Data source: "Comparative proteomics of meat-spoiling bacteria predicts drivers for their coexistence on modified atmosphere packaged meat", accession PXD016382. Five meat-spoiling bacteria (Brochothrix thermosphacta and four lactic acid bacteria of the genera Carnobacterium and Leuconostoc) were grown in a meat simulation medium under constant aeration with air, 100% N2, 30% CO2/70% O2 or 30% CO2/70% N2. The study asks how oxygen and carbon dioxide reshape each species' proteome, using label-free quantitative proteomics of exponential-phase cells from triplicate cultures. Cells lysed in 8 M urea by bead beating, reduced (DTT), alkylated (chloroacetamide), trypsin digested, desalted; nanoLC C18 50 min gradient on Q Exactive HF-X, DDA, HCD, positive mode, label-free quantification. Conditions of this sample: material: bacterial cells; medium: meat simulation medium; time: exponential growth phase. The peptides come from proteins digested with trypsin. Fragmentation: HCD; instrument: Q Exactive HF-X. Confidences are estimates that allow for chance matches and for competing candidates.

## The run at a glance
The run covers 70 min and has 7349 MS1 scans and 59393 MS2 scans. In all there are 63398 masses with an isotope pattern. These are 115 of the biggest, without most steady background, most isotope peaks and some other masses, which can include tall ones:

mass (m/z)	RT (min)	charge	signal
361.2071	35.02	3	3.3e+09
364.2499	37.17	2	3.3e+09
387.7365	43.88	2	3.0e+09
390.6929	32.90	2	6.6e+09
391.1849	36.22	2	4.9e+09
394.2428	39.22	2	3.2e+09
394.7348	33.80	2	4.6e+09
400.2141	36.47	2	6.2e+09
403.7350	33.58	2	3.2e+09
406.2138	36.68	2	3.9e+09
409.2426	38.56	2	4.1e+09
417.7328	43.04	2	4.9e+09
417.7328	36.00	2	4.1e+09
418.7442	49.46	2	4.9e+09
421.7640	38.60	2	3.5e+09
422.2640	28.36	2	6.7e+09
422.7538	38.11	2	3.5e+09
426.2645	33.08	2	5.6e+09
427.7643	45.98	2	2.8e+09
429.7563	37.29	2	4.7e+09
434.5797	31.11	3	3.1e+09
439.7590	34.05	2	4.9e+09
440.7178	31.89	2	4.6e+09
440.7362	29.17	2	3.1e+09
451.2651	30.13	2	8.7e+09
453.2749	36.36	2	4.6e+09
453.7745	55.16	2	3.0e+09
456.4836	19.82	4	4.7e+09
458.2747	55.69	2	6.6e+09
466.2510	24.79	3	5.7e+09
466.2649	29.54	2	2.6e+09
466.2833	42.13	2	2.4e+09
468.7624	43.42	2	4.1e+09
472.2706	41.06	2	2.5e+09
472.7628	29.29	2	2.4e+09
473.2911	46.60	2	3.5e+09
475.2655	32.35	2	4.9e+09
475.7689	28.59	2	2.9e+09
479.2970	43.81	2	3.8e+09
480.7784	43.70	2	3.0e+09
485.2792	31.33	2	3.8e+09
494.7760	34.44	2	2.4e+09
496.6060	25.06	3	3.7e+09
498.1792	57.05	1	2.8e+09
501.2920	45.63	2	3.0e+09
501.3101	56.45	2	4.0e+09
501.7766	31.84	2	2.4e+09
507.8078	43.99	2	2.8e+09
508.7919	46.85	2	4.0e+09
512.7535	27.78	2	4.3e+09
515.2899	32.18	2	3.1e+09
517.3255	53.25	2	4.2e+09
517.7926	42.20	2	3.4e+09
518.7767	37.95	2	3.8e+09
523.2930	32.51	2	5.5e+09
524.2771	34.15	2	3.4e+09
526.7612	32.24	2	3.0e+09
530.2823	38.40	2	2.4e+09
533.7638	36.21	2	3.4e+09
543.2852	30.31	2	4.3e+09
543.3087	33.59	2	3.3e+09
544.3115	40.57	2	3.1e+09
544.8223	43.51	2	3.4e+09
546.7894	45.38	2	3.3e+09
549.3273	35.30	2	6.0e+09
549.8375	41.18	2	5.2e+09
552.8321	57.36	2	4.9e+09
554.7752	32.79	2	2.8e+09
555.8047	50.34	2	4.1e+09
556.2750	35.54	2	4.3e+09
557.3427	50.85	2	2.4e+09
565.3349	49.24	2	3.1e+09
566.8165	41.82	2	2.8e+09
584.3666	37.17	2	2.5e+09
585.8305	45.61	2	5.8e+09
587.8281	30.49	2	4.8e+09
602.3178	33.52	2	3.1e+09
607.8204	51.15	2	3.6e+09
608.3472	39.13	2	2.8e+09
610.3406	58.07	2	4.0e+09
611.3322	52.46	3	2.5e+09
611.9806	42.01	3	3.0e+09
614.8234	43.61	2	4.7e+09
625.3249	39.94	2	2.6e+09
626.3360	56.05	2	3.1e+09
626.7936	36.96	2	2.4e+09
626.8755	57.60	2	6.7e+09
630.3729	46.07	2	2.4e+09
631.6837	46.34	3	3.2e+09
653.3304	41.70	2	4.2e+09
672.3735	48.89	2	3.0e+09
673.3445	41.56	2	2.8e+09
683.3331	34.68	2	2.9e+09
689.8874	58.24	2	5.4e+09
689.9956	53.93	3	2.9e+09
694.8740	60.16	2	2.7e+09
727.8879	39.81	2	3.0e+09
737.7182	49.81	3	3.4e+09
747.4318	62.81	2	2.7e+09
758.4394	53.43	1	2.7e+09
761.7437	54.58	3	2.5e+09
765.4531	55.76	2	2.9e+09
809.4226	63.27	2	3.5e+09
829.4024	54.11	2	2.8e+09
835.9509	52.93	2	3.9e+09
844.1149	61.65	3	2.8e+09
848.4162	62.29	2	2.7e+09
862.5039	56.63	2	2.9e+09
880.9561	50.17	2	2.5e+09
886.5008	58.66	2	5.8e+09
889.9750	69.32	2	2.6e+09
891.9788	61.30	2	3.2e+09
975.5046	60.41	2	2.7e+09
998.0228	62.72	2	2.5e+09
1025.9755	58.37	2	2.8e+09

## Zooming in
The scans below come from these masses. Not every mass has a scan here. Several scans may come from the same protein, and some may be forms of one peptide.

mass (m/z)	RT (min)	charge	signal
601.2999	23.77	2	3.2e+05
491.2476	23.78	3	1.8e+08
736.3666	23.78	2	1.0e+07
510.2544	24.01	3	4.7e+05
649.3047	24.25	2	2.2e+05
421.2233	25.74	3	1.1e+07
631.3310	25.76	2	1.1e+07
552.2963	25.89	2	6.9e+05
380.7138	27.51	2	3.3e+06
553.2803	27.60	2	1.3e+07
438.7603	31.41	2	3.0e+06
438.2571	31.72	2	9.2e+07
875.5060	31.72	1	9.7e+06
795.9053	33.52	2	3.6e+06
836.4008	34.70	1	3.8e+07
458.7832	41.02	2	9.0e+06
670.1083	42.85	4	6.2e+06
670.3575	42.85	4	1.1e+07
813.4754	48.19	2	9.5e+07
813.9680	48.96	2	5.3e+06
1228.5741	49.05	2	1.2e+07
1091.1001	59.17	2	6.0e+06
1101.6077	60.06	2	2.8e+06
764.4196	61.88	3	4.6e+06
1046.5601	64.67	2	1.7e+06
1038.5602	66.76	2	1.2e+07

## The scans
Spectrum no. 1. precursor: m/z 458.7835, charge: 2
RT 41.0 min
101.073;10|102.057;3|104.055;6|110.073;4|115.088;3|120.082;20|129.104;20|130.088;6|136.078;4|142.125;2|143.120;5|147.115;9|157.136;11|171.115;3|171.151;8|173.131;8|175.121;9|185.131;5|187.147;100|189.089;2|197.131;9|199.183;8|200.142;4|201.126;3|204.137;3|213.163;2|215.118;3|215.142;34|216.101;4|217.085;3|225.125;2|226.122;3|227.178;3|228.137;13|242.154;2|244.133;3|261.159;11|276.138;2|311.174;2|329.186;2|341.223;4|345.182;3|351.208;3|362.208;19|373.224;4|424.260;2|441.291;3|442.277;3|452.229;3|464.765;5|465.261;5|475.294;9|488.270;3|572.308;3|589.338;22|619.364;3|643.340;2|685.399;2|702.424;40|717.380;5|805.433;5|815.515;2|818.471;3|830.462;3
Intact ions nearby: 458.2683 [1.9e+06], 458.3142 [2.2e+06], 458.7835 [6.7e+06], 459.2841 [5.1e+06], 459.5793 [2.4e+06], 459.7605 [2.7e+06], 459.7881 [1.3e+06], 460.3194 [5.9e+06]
Match: TLINITNK [0.99]
Protein: ABC transporter substrate-binding protein (KIJ12_04440, A0A9Q3SYH2)
Peak labels: 129.104 y1-H2O | 130.088 y1-NH3 | 147.115 y1 | 187.147 a2 | 197.131 b2-H2O | 199.183 internal-LI-CO | 200.142 internal-IN-CO | 215.142 b2 | 216.101 internal-TN | 227.178 internal-LI | 228.137 internal-IN | 244.133 y2-NH3 | 261.159 y2 | 311.174 internal-NIT-H2O | 329.186 internal-NIT | 341.223 internal-LIN | 345.182 y3-NH3 | 362.208 y3 | 424.260 b4-H2O | 442.277 b4 | 475.294 y4 | 572.308 y5-NH3 | 589.338 y5 | 685.399 y6-NH3 | 702.424 y6 | 815.515 y7

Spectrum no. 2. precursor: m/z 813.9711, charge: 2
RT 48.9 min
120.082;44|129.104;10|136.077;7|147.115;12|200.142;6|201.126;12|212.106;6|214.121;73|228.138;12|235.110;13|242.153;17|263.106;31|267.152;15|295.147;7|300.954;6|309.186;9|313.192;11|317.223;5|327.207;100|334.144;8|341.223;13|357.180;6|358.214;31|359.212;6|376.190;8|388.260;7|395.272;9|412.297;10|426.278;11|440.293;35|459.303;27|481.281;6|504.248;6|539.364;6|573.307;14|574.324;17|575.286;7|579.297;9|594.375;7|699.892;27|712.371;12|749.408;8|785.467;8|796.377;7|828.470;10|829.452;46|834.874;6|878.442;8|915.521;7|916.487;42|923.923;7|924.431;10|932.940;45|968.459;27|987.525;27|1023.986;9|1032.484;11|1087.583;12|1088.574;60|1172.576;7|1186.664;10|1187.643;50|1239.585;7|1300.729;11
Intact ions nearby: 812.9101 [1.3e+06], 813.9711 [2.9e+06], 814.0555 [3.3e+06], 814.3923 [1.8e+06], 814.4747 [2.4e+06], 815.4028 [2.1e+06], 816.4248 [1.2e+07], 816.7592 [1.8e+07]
Match: VNLIVTASPSAN[Deamidated]AAGIK [0.99]
Protein: Alanine--tRNA ligase (alaS, A0ABP2B520)
Peak labels: 129.104 y1-H2O | 147.115 y1 | 200.142 internal-NL-CO | 201.126 internal-VT | 214.121 b2 | 228.138 internal-NL | 242.153 internal-AGI | 313.192 internal-AAGI | 317.223 y3 | 327.207 b3 | 341.223 internal-NLI | 357.180 internal-TASP | 388.260 y4 | 412.297 a4 | 440.293 b4 | 459.303 y5 | 539.364 b5 | 574.324 y6 | 829.452 y9 | 916.487 y10 | 987.525 y11 | 1088.574 y12 | 1187.643 y13 | 1300.729 y14

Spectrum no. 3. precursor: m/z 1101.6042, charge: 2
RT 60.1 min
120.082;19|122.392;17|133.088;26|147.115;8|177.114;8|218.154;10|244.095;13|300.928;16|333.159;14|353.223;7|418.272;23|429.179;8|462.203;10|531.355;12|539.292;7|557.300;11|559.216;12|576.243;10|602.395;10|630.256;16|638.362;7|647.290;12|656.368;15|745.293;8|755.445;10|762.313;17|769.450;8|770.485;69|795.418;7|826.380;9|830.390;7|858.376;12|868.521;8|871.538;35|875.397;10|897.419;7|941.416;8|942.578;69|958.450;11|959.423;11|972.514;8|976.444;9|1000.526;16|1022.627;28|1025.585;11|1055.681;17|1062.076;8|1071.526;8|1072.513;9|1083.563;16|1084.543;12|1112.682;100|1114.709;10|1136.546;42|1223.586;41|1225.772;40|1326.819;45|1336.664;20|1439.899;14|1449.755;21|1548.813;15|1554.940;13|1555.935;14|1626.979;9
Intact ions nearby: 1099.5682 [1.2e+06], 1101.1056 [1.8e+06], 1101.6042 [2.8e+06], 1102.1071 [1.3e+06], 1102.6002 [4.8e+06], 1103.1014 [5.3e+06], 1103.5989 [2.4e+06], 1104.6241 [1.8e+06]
Match: FANENADLTLGIATPAALSLAK isolated at M+1 [0.99]
Protein: ABC transporter substrate-binding protein (KIJ12_04440, A0A9Q3SYH2)
Peak labels: 120.082 imm(F) | 147.115 y1 | 218.154 y2 | 244.095 internal-NE | 333.159 b3 | 353.223 internal-PAAL | 418.272 y4 | 429.179 internal-ANEN | 462.203 b4 | 531.355 y5 | 559.216 b5-NH3 | 576.243 b5 | 602.395 y6 | 630.256 b6-NH3 | 647.290 b6 | 745.293 b7-NH3 | 762.313 b7 | 769.450 y16-NH3²⁺ | 770.485 y8 | 858.376 b8-NH3 | 871.538 y9 | 875.397 b8 | 942.578 y10 | 958.450 b9-H2O | 959.423 b9-NH3 | 976.444 b9 | 1071.526 b10-H2O | 1072.513 b10-NH3 | 1112.682 y12 | 1225.772 y13 | 1326.819 y14 | 1439.899 y15 | 1554.940 y16 | 1555.935 y16 iso1

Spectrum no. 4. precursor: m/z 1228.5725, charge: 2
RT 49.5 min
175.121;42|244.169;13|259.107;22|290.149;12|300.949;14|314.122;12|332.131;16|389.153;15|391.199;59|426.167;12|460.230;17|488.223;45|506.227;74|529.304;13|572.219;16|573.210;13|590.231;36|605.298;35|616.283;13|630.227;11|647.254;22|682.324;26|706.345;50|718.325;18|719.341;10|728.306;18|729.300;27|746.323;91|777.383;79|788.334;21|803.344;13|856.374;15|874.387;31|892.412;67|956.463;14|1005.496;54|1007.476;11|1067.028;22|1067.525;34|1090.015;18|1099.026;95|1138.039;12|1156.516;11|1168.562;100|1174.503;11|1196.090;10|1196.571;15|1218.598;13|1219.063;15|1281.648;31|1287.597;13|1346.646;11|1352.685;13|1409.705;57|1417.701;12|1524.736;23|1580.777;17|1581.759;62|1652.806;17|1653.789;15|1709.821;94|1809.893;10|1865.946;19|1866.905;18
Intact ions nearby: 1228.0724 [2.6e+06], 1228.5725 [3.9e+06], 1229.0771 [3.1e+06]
Match: ISNGDM[Oxidation]LEYAQYVNNYYGTPK [0.90]
Protein: Guanylate kinase (gmk, A0ABP2B8F2)
Peak labels: 244.169 y2 | 956.463 y8 | 1196.571 parent-CH4SO²⁺ | 1218.598 y10 | 1346.646 y11 | 1417.701 y12 | 1580.777 y13 | 1709.821 y14

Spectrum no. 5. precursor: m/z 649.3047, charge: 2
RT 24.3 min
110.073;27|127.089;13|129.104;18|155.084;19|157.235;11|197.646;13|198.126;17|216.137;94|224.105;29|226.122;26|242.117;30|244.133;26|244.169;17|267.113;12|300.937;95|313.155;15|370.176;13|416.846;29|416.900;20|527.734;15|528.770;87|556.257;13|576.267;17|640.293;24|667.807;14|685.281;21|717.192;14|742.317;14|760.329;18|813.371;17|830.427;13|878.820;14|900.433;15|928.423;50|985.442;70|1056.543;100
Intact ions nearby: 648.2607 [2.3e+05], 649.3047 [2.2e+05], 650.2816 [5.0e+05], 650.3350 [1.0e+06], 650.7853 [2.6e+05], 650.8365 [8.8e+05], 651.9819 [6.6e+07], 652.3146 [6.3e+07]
Match: no peptide assigned

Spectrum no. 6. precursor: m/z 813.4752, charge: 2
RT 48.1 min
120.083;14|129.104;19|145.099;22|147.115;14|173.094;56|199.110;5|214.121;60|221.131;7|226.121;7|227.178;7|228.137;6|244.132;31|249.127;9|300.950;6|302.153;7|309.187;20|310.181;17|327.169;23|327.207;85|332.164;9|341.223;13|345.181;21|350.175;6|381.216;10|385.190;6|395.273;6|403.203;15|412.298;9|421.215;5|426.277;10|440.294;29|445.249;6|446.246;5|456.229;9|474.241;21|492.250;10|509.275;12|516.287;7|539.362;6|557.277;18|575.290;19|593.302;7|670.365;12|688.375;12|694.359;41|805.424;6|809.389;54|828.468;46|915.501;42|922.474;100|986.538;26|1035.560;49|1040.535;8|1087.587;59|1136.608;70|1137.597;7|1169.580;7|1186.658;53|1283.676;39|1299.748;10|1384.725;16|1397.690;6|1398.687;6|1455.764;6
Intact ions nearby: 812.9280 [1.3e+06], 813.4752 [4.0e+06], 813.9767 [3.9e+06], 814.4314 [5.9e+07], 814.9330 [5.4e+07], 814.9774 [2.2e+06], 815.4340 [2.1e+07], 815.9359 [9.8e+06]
Relative to scan 2, the neutral mass is about 0.99 Da lighter. The peaks in common include scan 2's b2, b3, b4, b5 and y1. Moved by the same mass: scan 2's y9 to 828.468, y10 to 915.501, y11 to 986.538, y12 to 1087.587, y13 to 1186.658.
Match: VNLIVTASPSANAAGIK [0.99]
Protein: Alanine--tRNA ligase (alaS, A0ABP2B520)
Peak labels: 129.104 y1-H2O | 147.115 y1 | 214.121 b2 | 310.181 b3-NH3 | 327.207 b3 | 341.223 internal-NLI | 412.298 a4 | 440.294 b4 | 539.362 b5 | 828.468 y9 | 915.501 y10 | 986.538 y11 | 1087.587 y12 | 1186.658 y13 | 1299.748 y14

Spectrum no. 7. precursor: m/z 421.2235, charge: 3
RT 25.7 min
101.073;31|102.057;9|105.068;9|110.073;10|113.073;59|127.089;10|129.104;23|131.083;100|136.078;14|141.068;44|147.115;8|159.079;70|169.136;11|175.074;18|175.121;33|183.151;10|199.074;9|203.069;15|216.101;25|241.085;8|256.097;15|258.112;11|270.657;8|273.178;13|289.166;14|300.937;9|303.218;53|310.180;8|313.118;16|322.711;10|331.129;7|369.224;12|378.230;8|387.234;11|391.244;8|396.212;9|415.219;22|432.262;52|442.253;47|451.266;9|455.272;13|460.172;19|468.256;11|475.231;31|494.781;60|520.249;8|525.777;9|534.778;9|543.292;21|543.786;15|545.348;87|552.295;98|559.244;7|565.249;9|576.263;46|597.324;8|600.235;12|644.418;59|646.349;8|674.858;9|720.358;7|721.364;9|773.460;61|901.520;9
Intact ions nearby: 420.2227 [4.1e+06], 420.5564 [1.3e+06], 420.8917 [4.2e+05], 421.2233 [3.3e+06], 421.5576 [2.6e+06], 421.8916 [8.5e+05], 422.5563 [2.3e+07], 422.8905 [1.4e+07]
Match: GTDSQEVIEKR [0.99]
Protein: Guanylate kinase (gmk, A0ABP2B8F2)
Peak labels: 101.073 imm(Q) | 102.057 imm(E) | 131.083 a2 | 141.068 b2-H2O | 159.079 b2 | 175.074 internal-DS-CO | 175.121 y1 | 203.069 internal-DS | 216.101 internal-SQ | 256.097 b3-H2O | 258.112 internal-QE | 273.178 y4²⁺ | 303.218 y2 | 313.118 internal-DSQ-H2O | 322.711 y5²⁺ | 331.129 internal-DSQ | 378.230 y6-H2O²⁺ | 387.234 y6²⁺ | 415.219 parent-H2O³⁺ | 432.262 y3 | 451.266 y7²⁺ | 460.172 internal-DSQE | 494.781 y8²⁺ | 543.292 y9-H2O²⁺ | 543.786 y9-NH3²⁺ | 545.348 y4 | 552.295 y9²⁺ | 600.235 b6-H2O | 644.418 y5 | 773.460 y6 | 901.520 y7

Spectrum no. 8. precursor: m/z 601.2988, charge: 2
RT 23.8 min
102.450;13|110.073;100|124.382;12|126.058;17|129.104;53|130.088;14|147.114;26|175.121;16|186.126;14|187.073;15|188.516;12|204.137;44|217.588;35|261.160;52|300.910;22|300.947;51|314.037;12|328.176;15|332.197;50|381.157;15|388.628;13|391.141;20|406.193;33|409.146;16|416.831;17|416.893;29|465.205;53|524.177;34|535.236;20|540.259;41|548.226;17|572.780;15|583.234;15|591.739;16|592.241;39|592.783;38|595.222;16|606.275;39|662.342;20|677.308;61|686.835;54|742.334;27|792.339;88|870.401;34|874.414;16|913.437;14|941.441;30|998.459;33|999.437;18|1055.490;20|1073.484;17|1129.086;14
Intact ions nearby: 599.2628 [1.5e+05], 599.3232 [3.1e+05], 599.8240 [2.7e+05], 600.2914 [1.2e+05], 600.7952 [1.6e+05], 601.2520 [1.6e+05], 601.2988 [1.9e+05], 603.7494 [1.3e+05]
Match: GGGRPDMAQAGGK [0.99]
Protein: Alanine--tRNA ligase (alaS, A0ABP2B520)
Peak labels: 129.104 y1-H2O | 130.088 y1-NH3 | 147.114 y1 | 186.126 y2-H2O | 204.137 y2 | 261.160 y3 | 328.176 b4 | 332.197 y4 | 540.259 b6 | 572.780 y12²⁺ | 592.783 parent-NH3²⁺ | 662.342 y7 | 742.334 b8 | 870.401 b9 | 874.414 y9 | 913.437 a10 | 941.441 b10 | 998.459 b11 | 1055.490 b12

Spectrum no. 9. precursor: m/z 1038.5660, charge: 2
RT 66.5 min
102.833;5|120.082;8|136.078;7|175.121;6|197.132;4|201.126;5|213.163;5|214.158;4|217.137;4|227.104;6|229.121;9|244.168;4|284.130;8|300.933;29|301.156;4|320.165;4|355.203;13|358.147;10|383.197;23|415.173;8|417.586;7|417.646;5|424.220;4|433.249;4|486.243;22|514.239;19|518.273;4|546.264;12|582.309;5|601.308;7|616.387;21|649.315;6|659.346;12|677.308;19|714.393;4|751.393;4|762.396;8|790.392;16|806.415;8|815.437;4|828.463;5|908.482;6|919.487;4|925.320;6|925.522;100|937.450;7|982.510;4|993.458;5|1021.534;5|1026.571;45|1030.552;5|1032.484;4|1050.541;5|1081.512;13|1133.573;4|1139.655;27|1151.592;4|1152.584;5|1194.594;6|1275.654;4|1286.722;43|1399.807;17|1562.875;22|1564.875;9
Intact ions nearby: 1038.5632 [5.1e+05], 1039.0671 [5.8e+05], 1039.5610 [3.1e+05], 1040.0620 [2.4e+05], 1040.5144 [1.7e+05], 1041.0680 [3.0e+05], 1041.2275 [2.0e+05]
Match: MPEGVYIFLTPPDLTNLR [0.90]
Protein: Guanylate kinase (gmk, A0ABP2B8F2)
Peak labels: 120.082 imm(F) | 136.078 imm(Y) | 175.121 y1 | 201.126 internal-DL-CO | 227.104 internal-PE | 229.121 internal-DL | 284.130 internal-PEG | 320.165 internal-GVY | 358.147 b3 | 383.197 internal-PEGV | 415.173 b4 | 433.249 internal-GVYI | 486.243 a5 | 514.239 b5 | 546.264 internal-PEGVY | 616.387 y5 | 659.346 internal-PEGVYI | 677.308 b6 | 714.393 y6-NH3 | 762.396 a7 | 790.392 b7 | 828.463 y7 | 925.522 y8 | 937.450 b8 | 1026.571 y9 | 1050.541 b9 | 1133.573 b10-H2O | 1139.655 y10 | 1151.592 b10 | 1286.722 y11 | 1399.807 y12 | 1562.875 y13

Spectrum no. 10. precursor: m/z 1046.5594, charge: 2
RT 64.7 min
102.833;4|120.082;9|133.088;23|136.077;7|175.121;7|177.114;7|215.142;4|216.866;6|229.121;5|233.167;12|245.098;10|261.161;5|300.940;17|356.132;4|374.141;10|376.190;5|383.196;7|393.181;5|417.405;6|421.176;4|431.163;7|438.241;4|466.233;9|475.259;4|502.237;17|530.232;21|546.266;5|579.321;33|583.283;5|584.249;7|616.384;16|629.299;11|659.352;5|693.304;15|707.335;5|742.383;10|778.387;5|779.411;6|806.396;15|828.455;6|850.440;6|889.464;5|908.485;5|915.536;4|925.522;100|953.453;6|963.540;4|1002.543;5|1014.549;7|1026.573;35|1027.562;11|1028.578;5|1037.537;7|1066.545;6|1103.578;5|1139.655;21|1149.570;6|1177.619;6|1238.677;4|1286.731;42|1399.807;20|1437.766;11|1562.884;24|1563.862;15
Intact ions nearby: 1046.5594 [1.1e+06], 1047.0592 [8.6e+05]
Relative to scan 9, the neutral mass is about 15.99 Da heavier. The peaks in common include scan 9's y5, y7, y8, y9, y10, y11, y12 and y13. Moved by the same mass: that scan's b3 to 374.141, b4 to 431.163, b5 to 530.232, b6 to 693.304, b7 to 806.396.
Match: M[Oxidation]PEGVYIFLTPPDLTNLR [0.99]
Protein: Guanylate kinase (gmk, A0ABP2B8F2)
Peak labels: 120.082 imm(F) | 136.077 imm(Y) | 175.121 y1 | 215.142 internal-LT | 229.121 internal-DL | 233.167 internal-IF-CO | 245.098 b2 | 261.161 internal-IF | 356.132 b3-H2O | 374.141 b3 | 383.196 internal-PEGV | 431.163 b4 | 466.233 b5-CH4SO | 502.237 a5 | 530.232 b5 | 546.266 internal-PEGVY | 616.384 y5 | 629.299 b6-CH4SO | 659.352 internal-PEGVYI | 693.304 b6 | 742.383 b7-CH4SO | 778.387 a7 | 806.396 b7 | 828.455 y7 | 908.485 y8-NH3 | 925.522 y8 | 953.453 b8 | 1002.543 b9-CH4SO | 1014.549 parent-CH4SO²⁺ | 1026.573 y9 | 1037.537 parent-H2O²⁺ | 1066.545 b9 | 1139.655 y10 | 1149.570 b10-H2O | 1286.731 y11 | 1399.807 y12 | 1562.884 y13

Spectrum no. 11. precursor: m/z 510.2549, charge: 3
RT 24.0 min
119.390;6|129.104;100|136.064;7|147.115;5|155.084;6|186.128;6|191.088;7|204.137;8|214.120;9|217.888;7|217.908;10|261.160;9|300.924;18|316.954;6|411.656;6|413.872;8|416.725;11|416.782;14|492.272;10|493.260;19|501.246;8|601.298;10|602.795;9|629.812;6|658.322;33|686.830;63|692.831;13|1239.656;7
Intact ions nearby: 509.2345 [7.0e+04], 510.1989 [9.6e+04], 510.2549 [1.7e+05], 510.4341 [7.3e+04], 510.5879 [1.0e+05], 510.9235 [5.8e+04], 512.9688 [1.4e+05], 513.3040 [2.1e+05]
Match: [Carbamidomethyl]-VGGGGGGRPDMAQAGGK [0.35]
Protein: Alanine--tRNA ligase (alaS, A0ABP2B520), if the peptide is right
Peak labels: 129.104 a1 | 147.115 y1 | 186.128 a2 | 204.137 y2 | 214.120 b2 | 261.160 y3 | 601.298 y13²⁺ | 629.812 y14²⁺ | 658.322 y15²⁺ | 686.830 y16²⁺

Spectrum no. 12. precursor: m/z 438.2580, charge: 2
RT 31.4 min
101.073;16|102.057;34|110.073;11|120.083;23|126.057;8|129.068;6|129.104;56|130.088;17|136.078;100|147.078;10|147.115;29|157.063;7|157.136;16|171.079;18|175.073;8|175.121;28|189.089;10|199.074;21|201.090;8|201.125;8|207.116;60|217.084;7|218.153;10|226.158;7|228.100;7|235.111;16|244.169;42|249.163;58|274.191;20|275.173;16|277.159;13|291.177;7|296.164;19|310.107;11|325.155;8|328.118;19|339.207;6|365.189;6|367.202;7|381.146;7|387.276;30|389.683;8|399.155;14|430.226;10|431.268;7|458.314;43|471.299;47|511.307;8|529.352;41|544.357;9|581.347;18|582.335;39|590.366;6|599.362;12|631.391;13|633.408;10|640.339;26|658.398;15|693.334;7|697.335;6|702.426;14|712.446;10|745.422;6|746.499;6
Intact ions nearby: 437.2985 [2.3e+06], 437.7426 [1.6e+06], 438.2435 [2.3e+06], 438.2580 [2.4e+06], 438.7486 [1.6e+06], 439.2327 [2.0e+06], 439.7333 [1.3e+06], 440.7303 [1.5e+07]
Match: YLQPVGAK [0.99]
Protein: PTS system, cellobiose-specific IIC component (C122C_1296, A0ABM9V1G4)
Peak labels: 101.073 imm(Q) | 129.104 y1-H2O | 130.088 y1-NH3 | 136.078 imm(Y) | 147.115 y1 | 201.125 y2-NH3 | 218.153 y2 | 249.163 a2 | 275.173 y3 | 277.159 b2 | 339.207 internal-LQP | 471.299 y5 | 582.335 y6-NH3 | 599.362 y6 | 712.446 y7
Probably co-isolated: ESEAALVR (2+), giving 175.121 y1 | 217.084 b2 | 274.191 y2 | 387.276 y3 | 458.314 y4 | 529.352 y5 | 658.398 y6

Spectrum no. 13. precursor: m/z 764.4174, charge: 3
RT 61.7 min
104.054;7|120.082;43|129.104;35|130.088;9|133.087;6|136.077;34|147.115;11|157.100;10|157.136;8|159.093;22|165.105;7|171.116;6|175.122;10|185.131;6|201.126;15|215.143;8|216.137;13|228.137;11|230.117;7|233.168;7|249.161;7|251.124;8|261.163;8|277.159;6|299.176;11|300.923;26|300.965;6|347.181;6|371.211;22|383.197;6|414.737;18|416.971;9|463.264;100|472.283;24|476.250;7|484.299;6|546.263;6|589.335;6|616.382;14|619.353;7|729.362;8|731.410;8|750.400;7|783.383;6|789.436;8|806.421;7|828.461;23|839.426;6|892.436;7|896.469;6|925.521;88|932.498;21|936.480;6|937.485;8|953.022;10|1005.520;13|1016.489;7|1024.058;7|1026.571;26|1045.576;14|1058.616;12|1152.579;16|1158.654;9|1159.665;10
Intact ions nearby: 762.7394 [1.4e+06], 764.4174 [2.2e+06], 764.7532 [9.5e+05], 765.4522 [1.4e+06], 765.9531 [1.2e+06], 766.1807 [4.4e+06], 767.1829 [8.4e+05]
Against scan 9, this peptide measures about 215.11 Da heavier. Shared peaks include scan 9's y1, y5, y7, y8 and y9. Shifted by that mass: that scan's b5 to 729.362 (b7 here), b6 to 892.436 (b8 here), b7 to 1005.520 (b9 here), b8 to 1152.579 (b10 here).
Match: SKMPEGVYIFLTPPDLTNLR [0.99]
Protein: Guanylate kinase (gmk, A0ABP2B8F2)
Peak labels: 104.054 imm(M) | 120.082 imm(F) | 129.104 internal-GV-CO | 136.077 imm(Y) | 157.100 internal-GV | 175.122 y1 | 215.143 internal-LT | 216.137 b2 | 228.137 internal-NL | 233.168 internal-IF-CO | 249.161 internal-YI-CO | 261.163 internal-IF | 277.159 internal-YI | 347.181 b3 | 383.197 internal-PEGV | 414.737 y7²⁺ | 463.264 y8²⁺ | 546.263 internal-PEGVY | 616.382 y5 | 729.362 b7 | 731.410 y6 | 828.461 y7 | 892.436 b8 | 925.521 y8 | 936.480 b17-H2O²⁺ | 1005.520 b9 | 1026.571 y9 | 1152.579 b10

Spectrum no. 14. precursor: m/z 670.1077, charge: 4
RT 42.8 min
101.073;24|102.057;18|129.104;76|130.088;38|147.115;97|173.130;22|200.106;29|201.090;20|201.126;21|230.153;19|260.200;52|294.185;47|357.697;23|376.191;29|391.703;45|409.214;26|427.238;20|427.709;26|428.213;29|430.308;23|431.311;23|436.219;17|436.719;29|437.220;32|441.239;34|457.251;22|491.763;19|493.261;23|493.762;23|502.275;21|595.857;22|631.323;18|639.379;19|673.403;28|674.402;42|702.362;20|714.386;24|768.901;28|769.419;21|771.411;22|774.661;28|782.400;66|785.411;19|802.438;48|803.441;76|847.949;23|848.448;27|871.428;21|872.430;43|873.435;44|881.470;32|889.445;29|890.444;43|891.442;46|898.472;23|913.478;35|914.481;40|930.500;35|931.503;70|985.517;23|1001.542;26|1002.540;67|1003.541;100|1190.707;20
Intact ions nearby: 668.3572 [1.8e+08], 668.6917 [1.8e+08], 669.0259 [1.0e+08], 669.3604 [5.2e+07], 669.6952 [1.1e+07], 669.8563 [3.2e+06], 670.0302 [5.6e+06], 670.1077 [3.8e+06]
Match: TGQRPGANVTGTSGDSPLEQHLNVIK isolated at M+1 [0.90]
Protein: ABC transporter substrate-binding protein (KIJ12_04440, A0A9Q3SYH2)
Peak labels: 101.073 imm(Q) | 102.057 imm(E) | 129.104 y1-H2O | 130.088 y1-NH3 | 147.115 y1 | 260.200 y2 | 391.703 b8²⁺ | 441.239 b9²⁺ | 491.763 b10²⁺ | 493.261 internal-QHLN | 595.857 y10²⁺ | 782.400 b8 | 847.949 y16²⁺ | 848.448 y16²⁺ iso1 | 881.470 b9 | 898.472 y17²⁺ | 1190.707 y10

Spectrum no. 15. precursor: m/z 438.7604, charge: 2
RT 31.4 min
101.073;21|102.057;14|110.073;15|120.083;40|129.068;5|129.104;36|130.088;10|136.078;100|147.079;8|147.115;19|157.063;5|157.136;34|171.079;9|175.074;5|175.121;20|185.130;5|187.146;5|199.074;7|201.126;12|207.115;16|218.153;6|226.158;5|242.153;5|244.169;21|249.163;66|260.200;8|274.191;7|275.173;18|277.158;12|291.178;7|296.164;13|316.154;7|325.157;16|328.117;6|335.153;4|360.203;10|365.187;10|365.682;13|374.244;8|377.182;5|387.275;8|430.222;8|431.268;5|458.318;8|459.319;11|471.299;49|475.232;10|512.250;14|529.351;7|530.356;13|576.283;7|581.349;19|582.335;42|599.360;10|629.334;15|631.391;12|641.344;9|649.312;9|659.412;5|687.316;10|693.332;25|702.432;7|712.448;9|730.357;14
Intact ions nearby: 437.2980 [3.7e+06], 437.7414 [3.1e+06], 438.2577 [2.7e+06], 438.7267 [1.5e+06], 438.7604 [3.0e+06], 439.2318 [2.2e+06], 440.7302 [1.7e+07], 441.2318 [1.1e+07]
Match: YLQPVGAK isolated at M+1 [0.99]
Protein: PTS system, cellobiose-specific IIC component (C122C_1296, A0ABM9V1G4)
Peak labels: 101.073 imm(Q) | 129.104 y1-H2O | 130.088 y1-NH3 | 136.078 imm(Y) | 147.115 y1 | 201.126 y2-NH3 | 218.153 y2 | 249.163 a2 | 275.173 y3 | 277.158 b2 | 374.244 y4 | 471.299 y5 | 582.335 y6-NH3 | 599.360 y6 | 641.344 b6-NH3 | 712.448 y7

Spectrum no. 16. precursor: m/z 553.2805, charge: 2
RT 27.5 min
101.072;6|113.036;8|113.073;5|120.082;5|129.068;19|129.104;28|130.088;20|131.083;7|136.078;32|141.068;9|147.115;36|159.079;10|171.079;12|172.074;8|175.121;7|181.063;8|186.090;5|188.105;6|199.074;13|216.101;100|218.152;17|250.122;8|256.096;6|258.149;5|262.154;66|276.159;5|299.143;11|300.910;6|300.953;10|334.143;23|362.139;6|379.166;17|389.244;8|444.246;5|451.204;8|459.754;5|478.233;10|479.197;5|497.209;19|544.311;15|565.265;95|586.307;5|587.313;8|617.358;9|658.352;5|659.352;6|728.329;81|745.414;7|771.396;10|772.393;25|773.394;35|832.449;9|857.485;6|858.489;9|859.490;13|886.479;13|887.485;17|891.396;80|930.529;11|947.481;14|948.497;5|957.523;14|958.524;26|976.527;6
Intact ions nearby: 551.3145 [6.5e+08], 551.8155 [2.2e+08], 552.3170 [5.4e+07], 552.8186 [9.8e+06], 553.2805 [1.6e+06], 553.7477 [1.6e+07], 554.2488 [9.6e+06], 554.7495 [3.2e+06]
Compared with scan 7, this peptide measures about 156.10 Da lighter. The peaks in common include that scan's b2. Shifted by that mass: scan 7's y2 to 147.115 (y1 here), y3 to 276.159 (y2 here), y4 to 389.244 (y3 here), y6 to 617.358 (y5 here), y7 to 745.414 (y6 here).
Match: GTDSQEVIEK [0.90]
Protein: Guanylate kinase (gmk, A0ABP2B8F2)
Peak labels: 101.072 imm(Q) | 129.104 y1-H2O | 130.088 y1-NH3 | 131.083 a2 | 141.068 b2-H2O | 147.115 y1 | 159.079 b2 | 256.096 b3-H2O | 258.149 y2-H2O | 276.159 y2 | 389.244 y3 | 617.358 y5 | 745.414 y6 | 832.449 y7 | 947.481 y8
Probably co-isolated: TNYYSTDSR (2+), giving 175.121 y1 | 216.101 b2 | 262.154 y2 | 379.166 b3 | 478.233 y4 | 565.265 y5 | 728.329 y6 | 891.396 y7

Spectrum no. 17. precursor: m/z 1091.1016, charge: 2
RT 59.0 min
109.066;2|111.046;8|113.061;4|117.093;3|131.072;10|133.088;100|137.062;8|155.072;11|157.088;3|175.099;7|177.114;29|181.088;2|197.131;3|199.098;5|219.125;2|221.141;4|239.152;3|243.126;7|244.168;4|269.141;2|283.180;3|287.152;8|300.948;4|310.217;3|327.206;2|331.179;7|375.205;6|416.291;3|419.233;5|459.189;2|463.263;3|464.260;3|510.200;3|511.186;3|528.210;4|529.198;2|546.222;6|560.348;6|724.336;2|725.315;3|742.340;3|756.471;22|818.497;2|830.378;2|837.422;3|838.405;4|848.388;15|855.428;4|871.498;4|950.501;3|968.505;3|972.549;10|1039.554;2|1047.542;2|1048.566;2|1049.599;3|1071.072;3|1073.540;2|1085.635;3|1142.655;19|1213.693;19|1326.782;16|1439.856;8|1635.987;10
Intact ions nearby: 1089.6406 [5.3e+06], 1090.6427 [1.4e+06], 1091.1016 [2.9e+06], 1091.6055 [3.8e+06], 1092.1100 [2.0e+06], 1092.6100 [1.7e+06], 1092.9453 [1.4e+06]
Match: TADGNSPVILAGITDPVGSGLVK [0.99]
Protein: ABC transporter substrate-binding protein (KIJ12_04440, A0A9Q3SYH2)
Peak labels: 310.217 internal-PVI | 416.291 y4 | 459.189 b5 | 528.210 b6-H2O | 529.198 b6-NH3 | 546.222 b6 | 560.348 y6 | 724.336 b8-H2O | 725.315 b8-NH3 | 742.340 b8 | 756.471 y8 | 818.497 y17²⁺ | 837.422 b9-H2O | 838.405 b9-NH3 | 855.428 b9 | 871.498 y9 | 950.501 b10-H2O | 972.549 y10 | 1039.554 b11 | 1085.635 y11 | 1142.655 y12 | 1213.693 y13 | 1326.782 y14 | 1439.856 y15 | 1635.987 y17

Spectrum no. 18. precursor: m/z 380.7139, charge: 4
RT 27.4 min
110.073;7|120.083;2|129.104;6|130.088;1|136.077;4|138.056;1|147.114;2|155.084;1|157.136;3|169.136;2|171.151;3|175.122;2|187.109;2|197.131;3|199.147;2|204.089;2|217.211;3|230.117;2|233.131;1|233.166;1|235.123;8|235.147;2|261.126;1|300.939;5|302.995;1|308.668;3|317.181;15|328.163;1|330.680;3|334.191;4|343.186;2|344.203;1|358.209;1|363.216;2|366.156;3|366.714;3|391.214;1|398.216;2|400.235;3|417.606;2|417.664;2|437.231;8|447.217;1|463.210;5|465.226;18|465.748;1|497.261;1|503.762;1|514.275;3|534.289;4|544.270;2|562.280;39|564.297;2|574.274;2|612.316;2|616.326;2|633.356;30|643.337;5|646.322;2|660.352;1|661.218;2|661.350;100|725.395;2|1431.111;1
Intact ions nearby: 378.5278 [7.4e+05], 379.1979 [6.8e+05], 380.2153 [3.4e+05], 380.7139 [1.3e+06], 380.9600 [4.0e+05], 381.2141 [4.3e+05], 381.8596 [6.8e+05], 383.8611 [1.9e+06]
Match: none found

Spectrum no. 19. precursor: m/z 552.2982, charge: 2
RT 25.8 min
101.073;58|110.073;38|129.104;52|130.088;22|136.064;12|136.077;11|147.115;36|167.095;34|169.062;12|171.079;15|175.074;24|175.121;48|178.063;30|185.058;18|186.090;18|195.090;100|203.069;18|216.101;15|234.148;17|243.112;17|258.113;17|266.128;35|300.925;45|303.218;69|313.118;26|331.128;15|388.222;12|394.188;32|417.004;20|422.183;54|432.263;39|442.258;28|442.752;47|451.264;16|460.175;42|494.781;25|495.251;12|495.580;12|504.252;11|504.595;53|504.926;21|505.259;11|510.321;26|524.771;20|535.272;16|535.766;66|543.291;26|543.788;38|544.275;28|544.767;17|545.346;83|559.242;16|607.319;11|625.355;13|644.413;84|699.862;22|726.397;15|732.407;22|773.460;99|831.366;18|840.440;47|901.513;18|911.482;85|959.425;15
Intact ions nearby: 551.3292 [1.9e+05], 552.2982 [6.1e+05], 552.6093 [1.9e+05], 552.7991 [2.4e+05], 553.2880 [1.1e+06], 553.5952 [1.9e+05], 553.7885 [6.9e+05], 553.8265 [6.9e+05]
Relative to scan 7, this peptide measures about 158.07 Da lighter. The peaks in common include that scan's y2, y3, y4, y5, y6, y7, y7²⁺ and y8²⁺.
Match: DSQEVIEKR [0.99]
Protein: Guanylate kinase (gmk, A0ABP2B8F2)
Peak labels: 101.073 imm(Q) | 175.074 a2 | 175.121 y1 | 185.058 b2-H2O | 203.069 b2 | 303.218 y2 | 313.118 b3-H2O | 331.128 b3 | 432.263 y3 | 442.258 y7-H2O²⁺ | 442.752 y7-NH3²⁺ | 451.264 y7²⁺ | 460.175 b4 | 494.781 y8²⁺ | 543.291 parent-H2O²⁺ | 543.788 parent-NH3²⁺ | 545.346 y4 | 559.242 b5 | 644.413 y5 | 773.460 y6 | 901.513 y7

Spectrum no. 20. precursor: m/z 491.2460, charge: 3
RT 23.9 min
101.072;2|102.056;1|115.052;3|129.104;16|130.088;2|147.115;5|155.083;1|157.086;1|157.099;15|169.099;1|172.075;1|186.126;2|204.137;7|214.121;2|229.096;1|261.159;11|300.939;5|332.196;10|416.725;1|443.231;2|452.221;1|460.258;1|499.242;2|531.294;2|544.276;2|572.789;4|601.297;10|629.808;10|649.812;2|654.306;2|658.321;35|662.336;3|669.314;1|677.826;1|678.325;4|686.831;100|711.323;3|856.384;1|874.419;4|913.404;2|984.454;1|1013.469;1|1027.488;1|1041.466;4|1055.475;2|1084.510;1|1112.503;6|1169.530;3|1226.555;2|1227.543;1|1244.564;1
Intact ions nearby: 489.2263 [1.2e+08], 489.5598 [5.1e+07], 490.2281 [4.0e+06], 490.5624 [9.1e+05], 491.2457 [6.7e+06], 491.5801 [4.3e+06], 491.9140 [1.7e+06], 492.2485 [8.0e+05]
Against scan 8, this peptide measures about 270.13 Da heavier. The two peak together, so the shorter may have broken off the longer in the ion source. Shared peaks include scan 8's y1, y2, y3, y4, y7, y9 and y12²⁺.
Match: VGGGGGGRPDMAQAGGK [0.99]
Protein: Alanine--tRNA ligase (alaS, A0ABP2B520)
Peak labels: 101.072 imm(Q) | 115.052 internal-GG | 129.104 a2 | 130.088 y1-NH3 | 147.115 y1 | 157.099 b2 | 172.075 internal-GGG | 186.126 a3 | 204.137 y2 | 214.121 b3 | 229.096 internal-GGGG | 261.159 y3 | 332.196 y4 | 443.231 y5-NH3 | 460.258 y5 | 531.294 y6 | 544.276 y11²⁺ | 572.789 y12²⁺ | 601.297 y13²⁺ | 629.808 y14²⁺ | 649.812 y15-NH3²⁺ | 654.306 b16-H2O²⁺ | 658.321 y15²⁺ | 662.336 y7 | 677.826 y16-H2O²⁺ | 686.831 y16²⁺ | 874.419 y9

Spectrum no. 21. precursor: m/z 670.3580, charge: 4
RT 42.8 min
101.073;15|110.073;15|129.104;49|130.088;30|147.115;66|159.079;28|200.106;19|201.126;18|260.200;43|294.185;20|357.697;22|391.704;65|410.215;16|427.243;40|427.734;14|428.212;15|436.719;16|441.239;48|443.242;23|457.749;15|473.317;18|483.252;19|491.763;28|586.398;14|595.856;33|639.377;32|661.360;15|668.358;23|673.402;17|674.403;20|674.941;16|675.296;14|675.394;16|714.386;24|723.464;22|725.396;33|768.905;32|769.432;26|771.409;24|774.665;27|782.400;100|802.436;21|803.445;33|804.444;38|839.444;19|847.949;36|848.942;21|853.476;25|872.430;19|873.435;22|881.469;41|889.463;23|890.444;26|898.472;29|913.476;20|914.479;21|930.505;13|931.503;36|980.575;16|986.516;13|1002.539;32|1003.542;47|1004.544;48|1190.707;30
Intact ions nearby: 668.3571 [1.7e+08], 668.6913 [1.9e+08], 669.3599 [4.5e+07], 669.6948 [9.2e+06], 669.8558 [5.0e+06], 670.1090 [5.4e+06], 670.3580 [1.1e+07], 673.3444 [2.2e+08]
Match: TGQRPGANVTGTSGDSPLEQHLNVIK isolated at M+2 [0.99]
Protein: ABC transporter substrate-binding protein (KIJ12_04440, A0A9Q3SYH2)
Peak labels: 101.073 imm(Q) | 110.073 imm(H) | 129.104 y1-H2O | 130.088 y1-NH3 | 147.115 y1 | 159.079 b2 | 201.126 internal-VT | 260.200 y2 | 391.704 b8²⁺ | 441.239 b9²⁺ | 443.242 b4 | 473.317 y4 | 483.252 b10-NH3²⁺ | 491.763 b10²⁺ | 586.398 y5 | 595.856 y10²⁺ | 639.377 y11²⁺ | 668.358 b7 | 723.464 y6 | 725.396 y13²⁺ | 782.400 b8 | 839.444 y16-NH3²⁺ | 847.949 y16²⁺ | 853.476 a9 | 881.469 b9 | 889.463 y17-H2O²⁺ | 898.472 y17²⁺ | 1190.707 y10

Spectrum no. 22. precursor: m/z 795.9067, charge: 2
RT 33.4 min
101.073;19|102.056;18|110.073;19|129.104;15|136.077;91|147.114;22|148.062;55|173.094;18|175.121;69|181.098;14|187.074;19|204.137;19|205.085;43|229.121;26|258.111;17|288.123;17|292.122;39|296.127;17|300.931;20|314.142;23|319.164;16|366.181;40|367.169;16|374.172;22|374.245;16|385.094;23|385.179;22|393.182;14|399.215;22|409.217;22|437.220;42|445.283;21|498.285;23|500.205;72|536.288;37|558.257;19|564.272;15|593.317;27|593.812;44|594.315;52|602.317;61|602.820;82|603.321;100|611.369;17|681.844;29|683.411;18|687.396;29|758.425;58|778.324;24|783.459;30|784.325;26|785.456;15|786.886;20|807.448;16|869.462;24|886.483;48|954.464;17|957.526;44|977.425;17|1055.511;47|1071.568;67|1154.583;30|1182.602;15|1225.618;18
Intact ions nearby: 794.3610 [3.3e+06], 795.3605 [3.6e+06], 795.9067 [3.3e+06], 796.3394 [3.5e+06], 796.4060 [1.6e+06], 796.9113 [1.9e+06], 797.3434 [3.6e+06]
Match: IDYQNAQANQANLK [0.99]
Protein: ABC transporter substrate-binding protein (KIJ12_04440, A0A9Q3SYH2)
Peak labels: 101.073 imm(Q) | 129.104 y1-H2O | 136.077 imm(Y) | 147.114 y1 | 229.121 b2 | 374.172 b3-H2O | 374.245 y3 | 445.283 y4 | 536.288 y10²⁺ | 681.844 y12²⁺ | 758.425 y7 | 869.462 y8-NH3 | 886.483 y8 | 957.526 y9 | 1071.568 y10 | 1182.602 y11-NH3

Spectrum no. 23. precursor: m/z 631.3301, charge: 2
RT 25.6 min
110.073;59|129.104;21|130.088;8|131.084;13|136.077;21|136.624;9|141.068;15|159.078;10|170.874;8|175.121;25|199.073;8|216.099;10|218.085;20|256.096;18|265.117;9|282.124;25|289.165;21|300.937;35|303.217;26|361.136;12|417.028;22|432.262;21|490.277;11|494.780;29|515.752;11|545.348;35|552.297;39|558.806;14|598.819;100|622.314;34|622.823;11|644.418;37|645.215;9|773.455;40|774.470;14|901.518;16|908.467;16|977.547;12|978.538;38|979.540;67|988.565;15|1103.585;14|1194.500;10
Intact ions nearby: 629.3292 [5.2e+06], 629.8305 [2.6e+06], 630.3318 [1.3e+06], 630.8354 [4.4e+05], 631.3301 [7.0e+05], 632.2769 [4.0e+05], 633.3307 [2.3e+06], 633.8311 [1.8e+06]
The same neutral mass as scan 7, in a different charge state and at about the same time. The peaks in common include scan 7's y2, y3, y4, y5, y6, y7, y8²⁺ and y9²⁺.
Match: GTDSQEVIEKR [0.99]
Protein: Guanylate kinase (gmk, A0ABP2B8F2)
Peak labels: 131.084 a2 | 141.068 b2-H2O | 159.078 b2 | 175.121 y1 | 256.096 b3-H2O | 303.217 y2 | 361.136 b4 | 432.262 y3 | 494.780 y8²⁺ | 545.348 y4 | 552.297 y9²⁺ | 622.823 parent-NH3²⁺ | 644.418 y5 | 773.455 y6 | 901.518 y7 | 1103.585 y9

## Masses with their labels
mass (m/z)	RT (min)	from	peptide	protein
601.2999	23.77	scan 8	GGGRPDMAQAGGK	alaS
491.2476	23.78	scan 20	VGGGGGGRPDMAQAGGK	alaS
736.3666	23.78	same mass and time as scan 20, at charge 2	VGGGGGGRPDMAQAGGK	alaS
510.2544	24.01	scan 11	[Carbamidomethyl]-VGGGGGGRPDMAQAGGK (only a guess)	alaS, if the peptide is right
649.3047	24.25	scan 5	unknown	-
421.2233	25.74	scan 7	GTDSQEVIEKR	gmk
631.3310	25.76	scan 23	GTDSQEVIEKR	gmk
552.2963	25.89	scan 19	DSQEVIEKR	gmk
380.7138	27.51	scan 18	unknown	-
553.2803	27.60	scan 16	GTDSQEVIEK	gmk
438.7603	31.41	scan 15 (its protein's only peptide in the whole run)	YLQPVGAK isolated at M+1	PTS system, cellobiose-specific IIC component (A0ABM9V1G4) (rests on one peptide)
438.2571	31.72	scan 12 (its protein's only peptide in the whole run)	YLQPVGAK	PTS system, cellobiose-specific IIC component (A0ABM9V1G4) (rests on one peptide)
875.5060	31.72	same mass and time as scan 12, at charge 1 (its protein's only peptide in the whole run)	YLQPVGAK	PTS system, cellobiose-specific IIC component (A0ABM9V1G4) (rests on one peptide)
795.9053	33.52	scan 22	IDYQNAQANQANLK	ABC transporter substrate-binding protein (A0A9Q3SYH2)
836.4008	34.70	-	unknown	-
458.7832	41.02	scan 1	TLINITNK	ABC transporter substrate-binding protein (A0A9Q3SYH2)
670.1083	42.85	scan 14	TGQRPGANVTGTSGDSPLEQHLNVIK isolated at M+1	ABC transporter substrate-binding protein (A0A9Q3SYH2)
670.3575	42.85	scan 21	TGQRPGANVTGTSGDSPLEQHLNVIK isolated at M+2	ABC transporter substrate-binding protein (A0A9Q3SYH2)
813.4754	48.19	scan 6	VNLIVTASPSANAAGIK	alaS
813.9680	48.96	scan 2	VNLIVTASPSAN[Deamidated]AAGIK	alaS
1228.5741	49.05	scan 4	ISNGDM[Oxidation]LEYAQYVNNYYGTPK	gmk
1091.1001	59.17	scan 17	TADGNSPVILAGITDPVGSGLVK	ABC transporter substrate-binding protein (A0A9Q3SYH2)
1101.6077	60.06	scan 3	FANENADLTLGIATPAALSLAK isolated at M+1	ABC transporter substrate-binding protein (A0A9Q3SYH2)
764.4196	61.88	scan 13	SKMPEGVYIFLTPPDLTNLR	gmk
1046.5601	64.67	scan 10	M[Oxidation]PEGVYIFLTPPDLTNLR	gmk
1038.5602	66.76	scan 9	MPEGVYIFLTPPDLTNLR	gmk

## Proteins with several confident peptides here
- Scans 1, 3, 14, 17, 21 and 22: 5 peptides of ABC transporter substrate-binding protein (KIJ12_04440, A0A9Q3SYH2). These scans cover residues 73-86, 92-162 and 239-246 of its 334 residues.
- Scans 2, 6, 8 and 20: 3 peptides of Alanine--tRNA ligase (alaS, A0ABP2B520). These scans cover residues 830-846 and 858-874 of its 893 residues. Scan 11 may belong here too.
- Scans 4, 7, 9, 10, 13, 16, 19 and 23: 6 peptides of Guanylate kinase (gmk, A0ABP2B8F2). These scans cover residues 67-87, 114-133 and 140-150 of its 199 residues.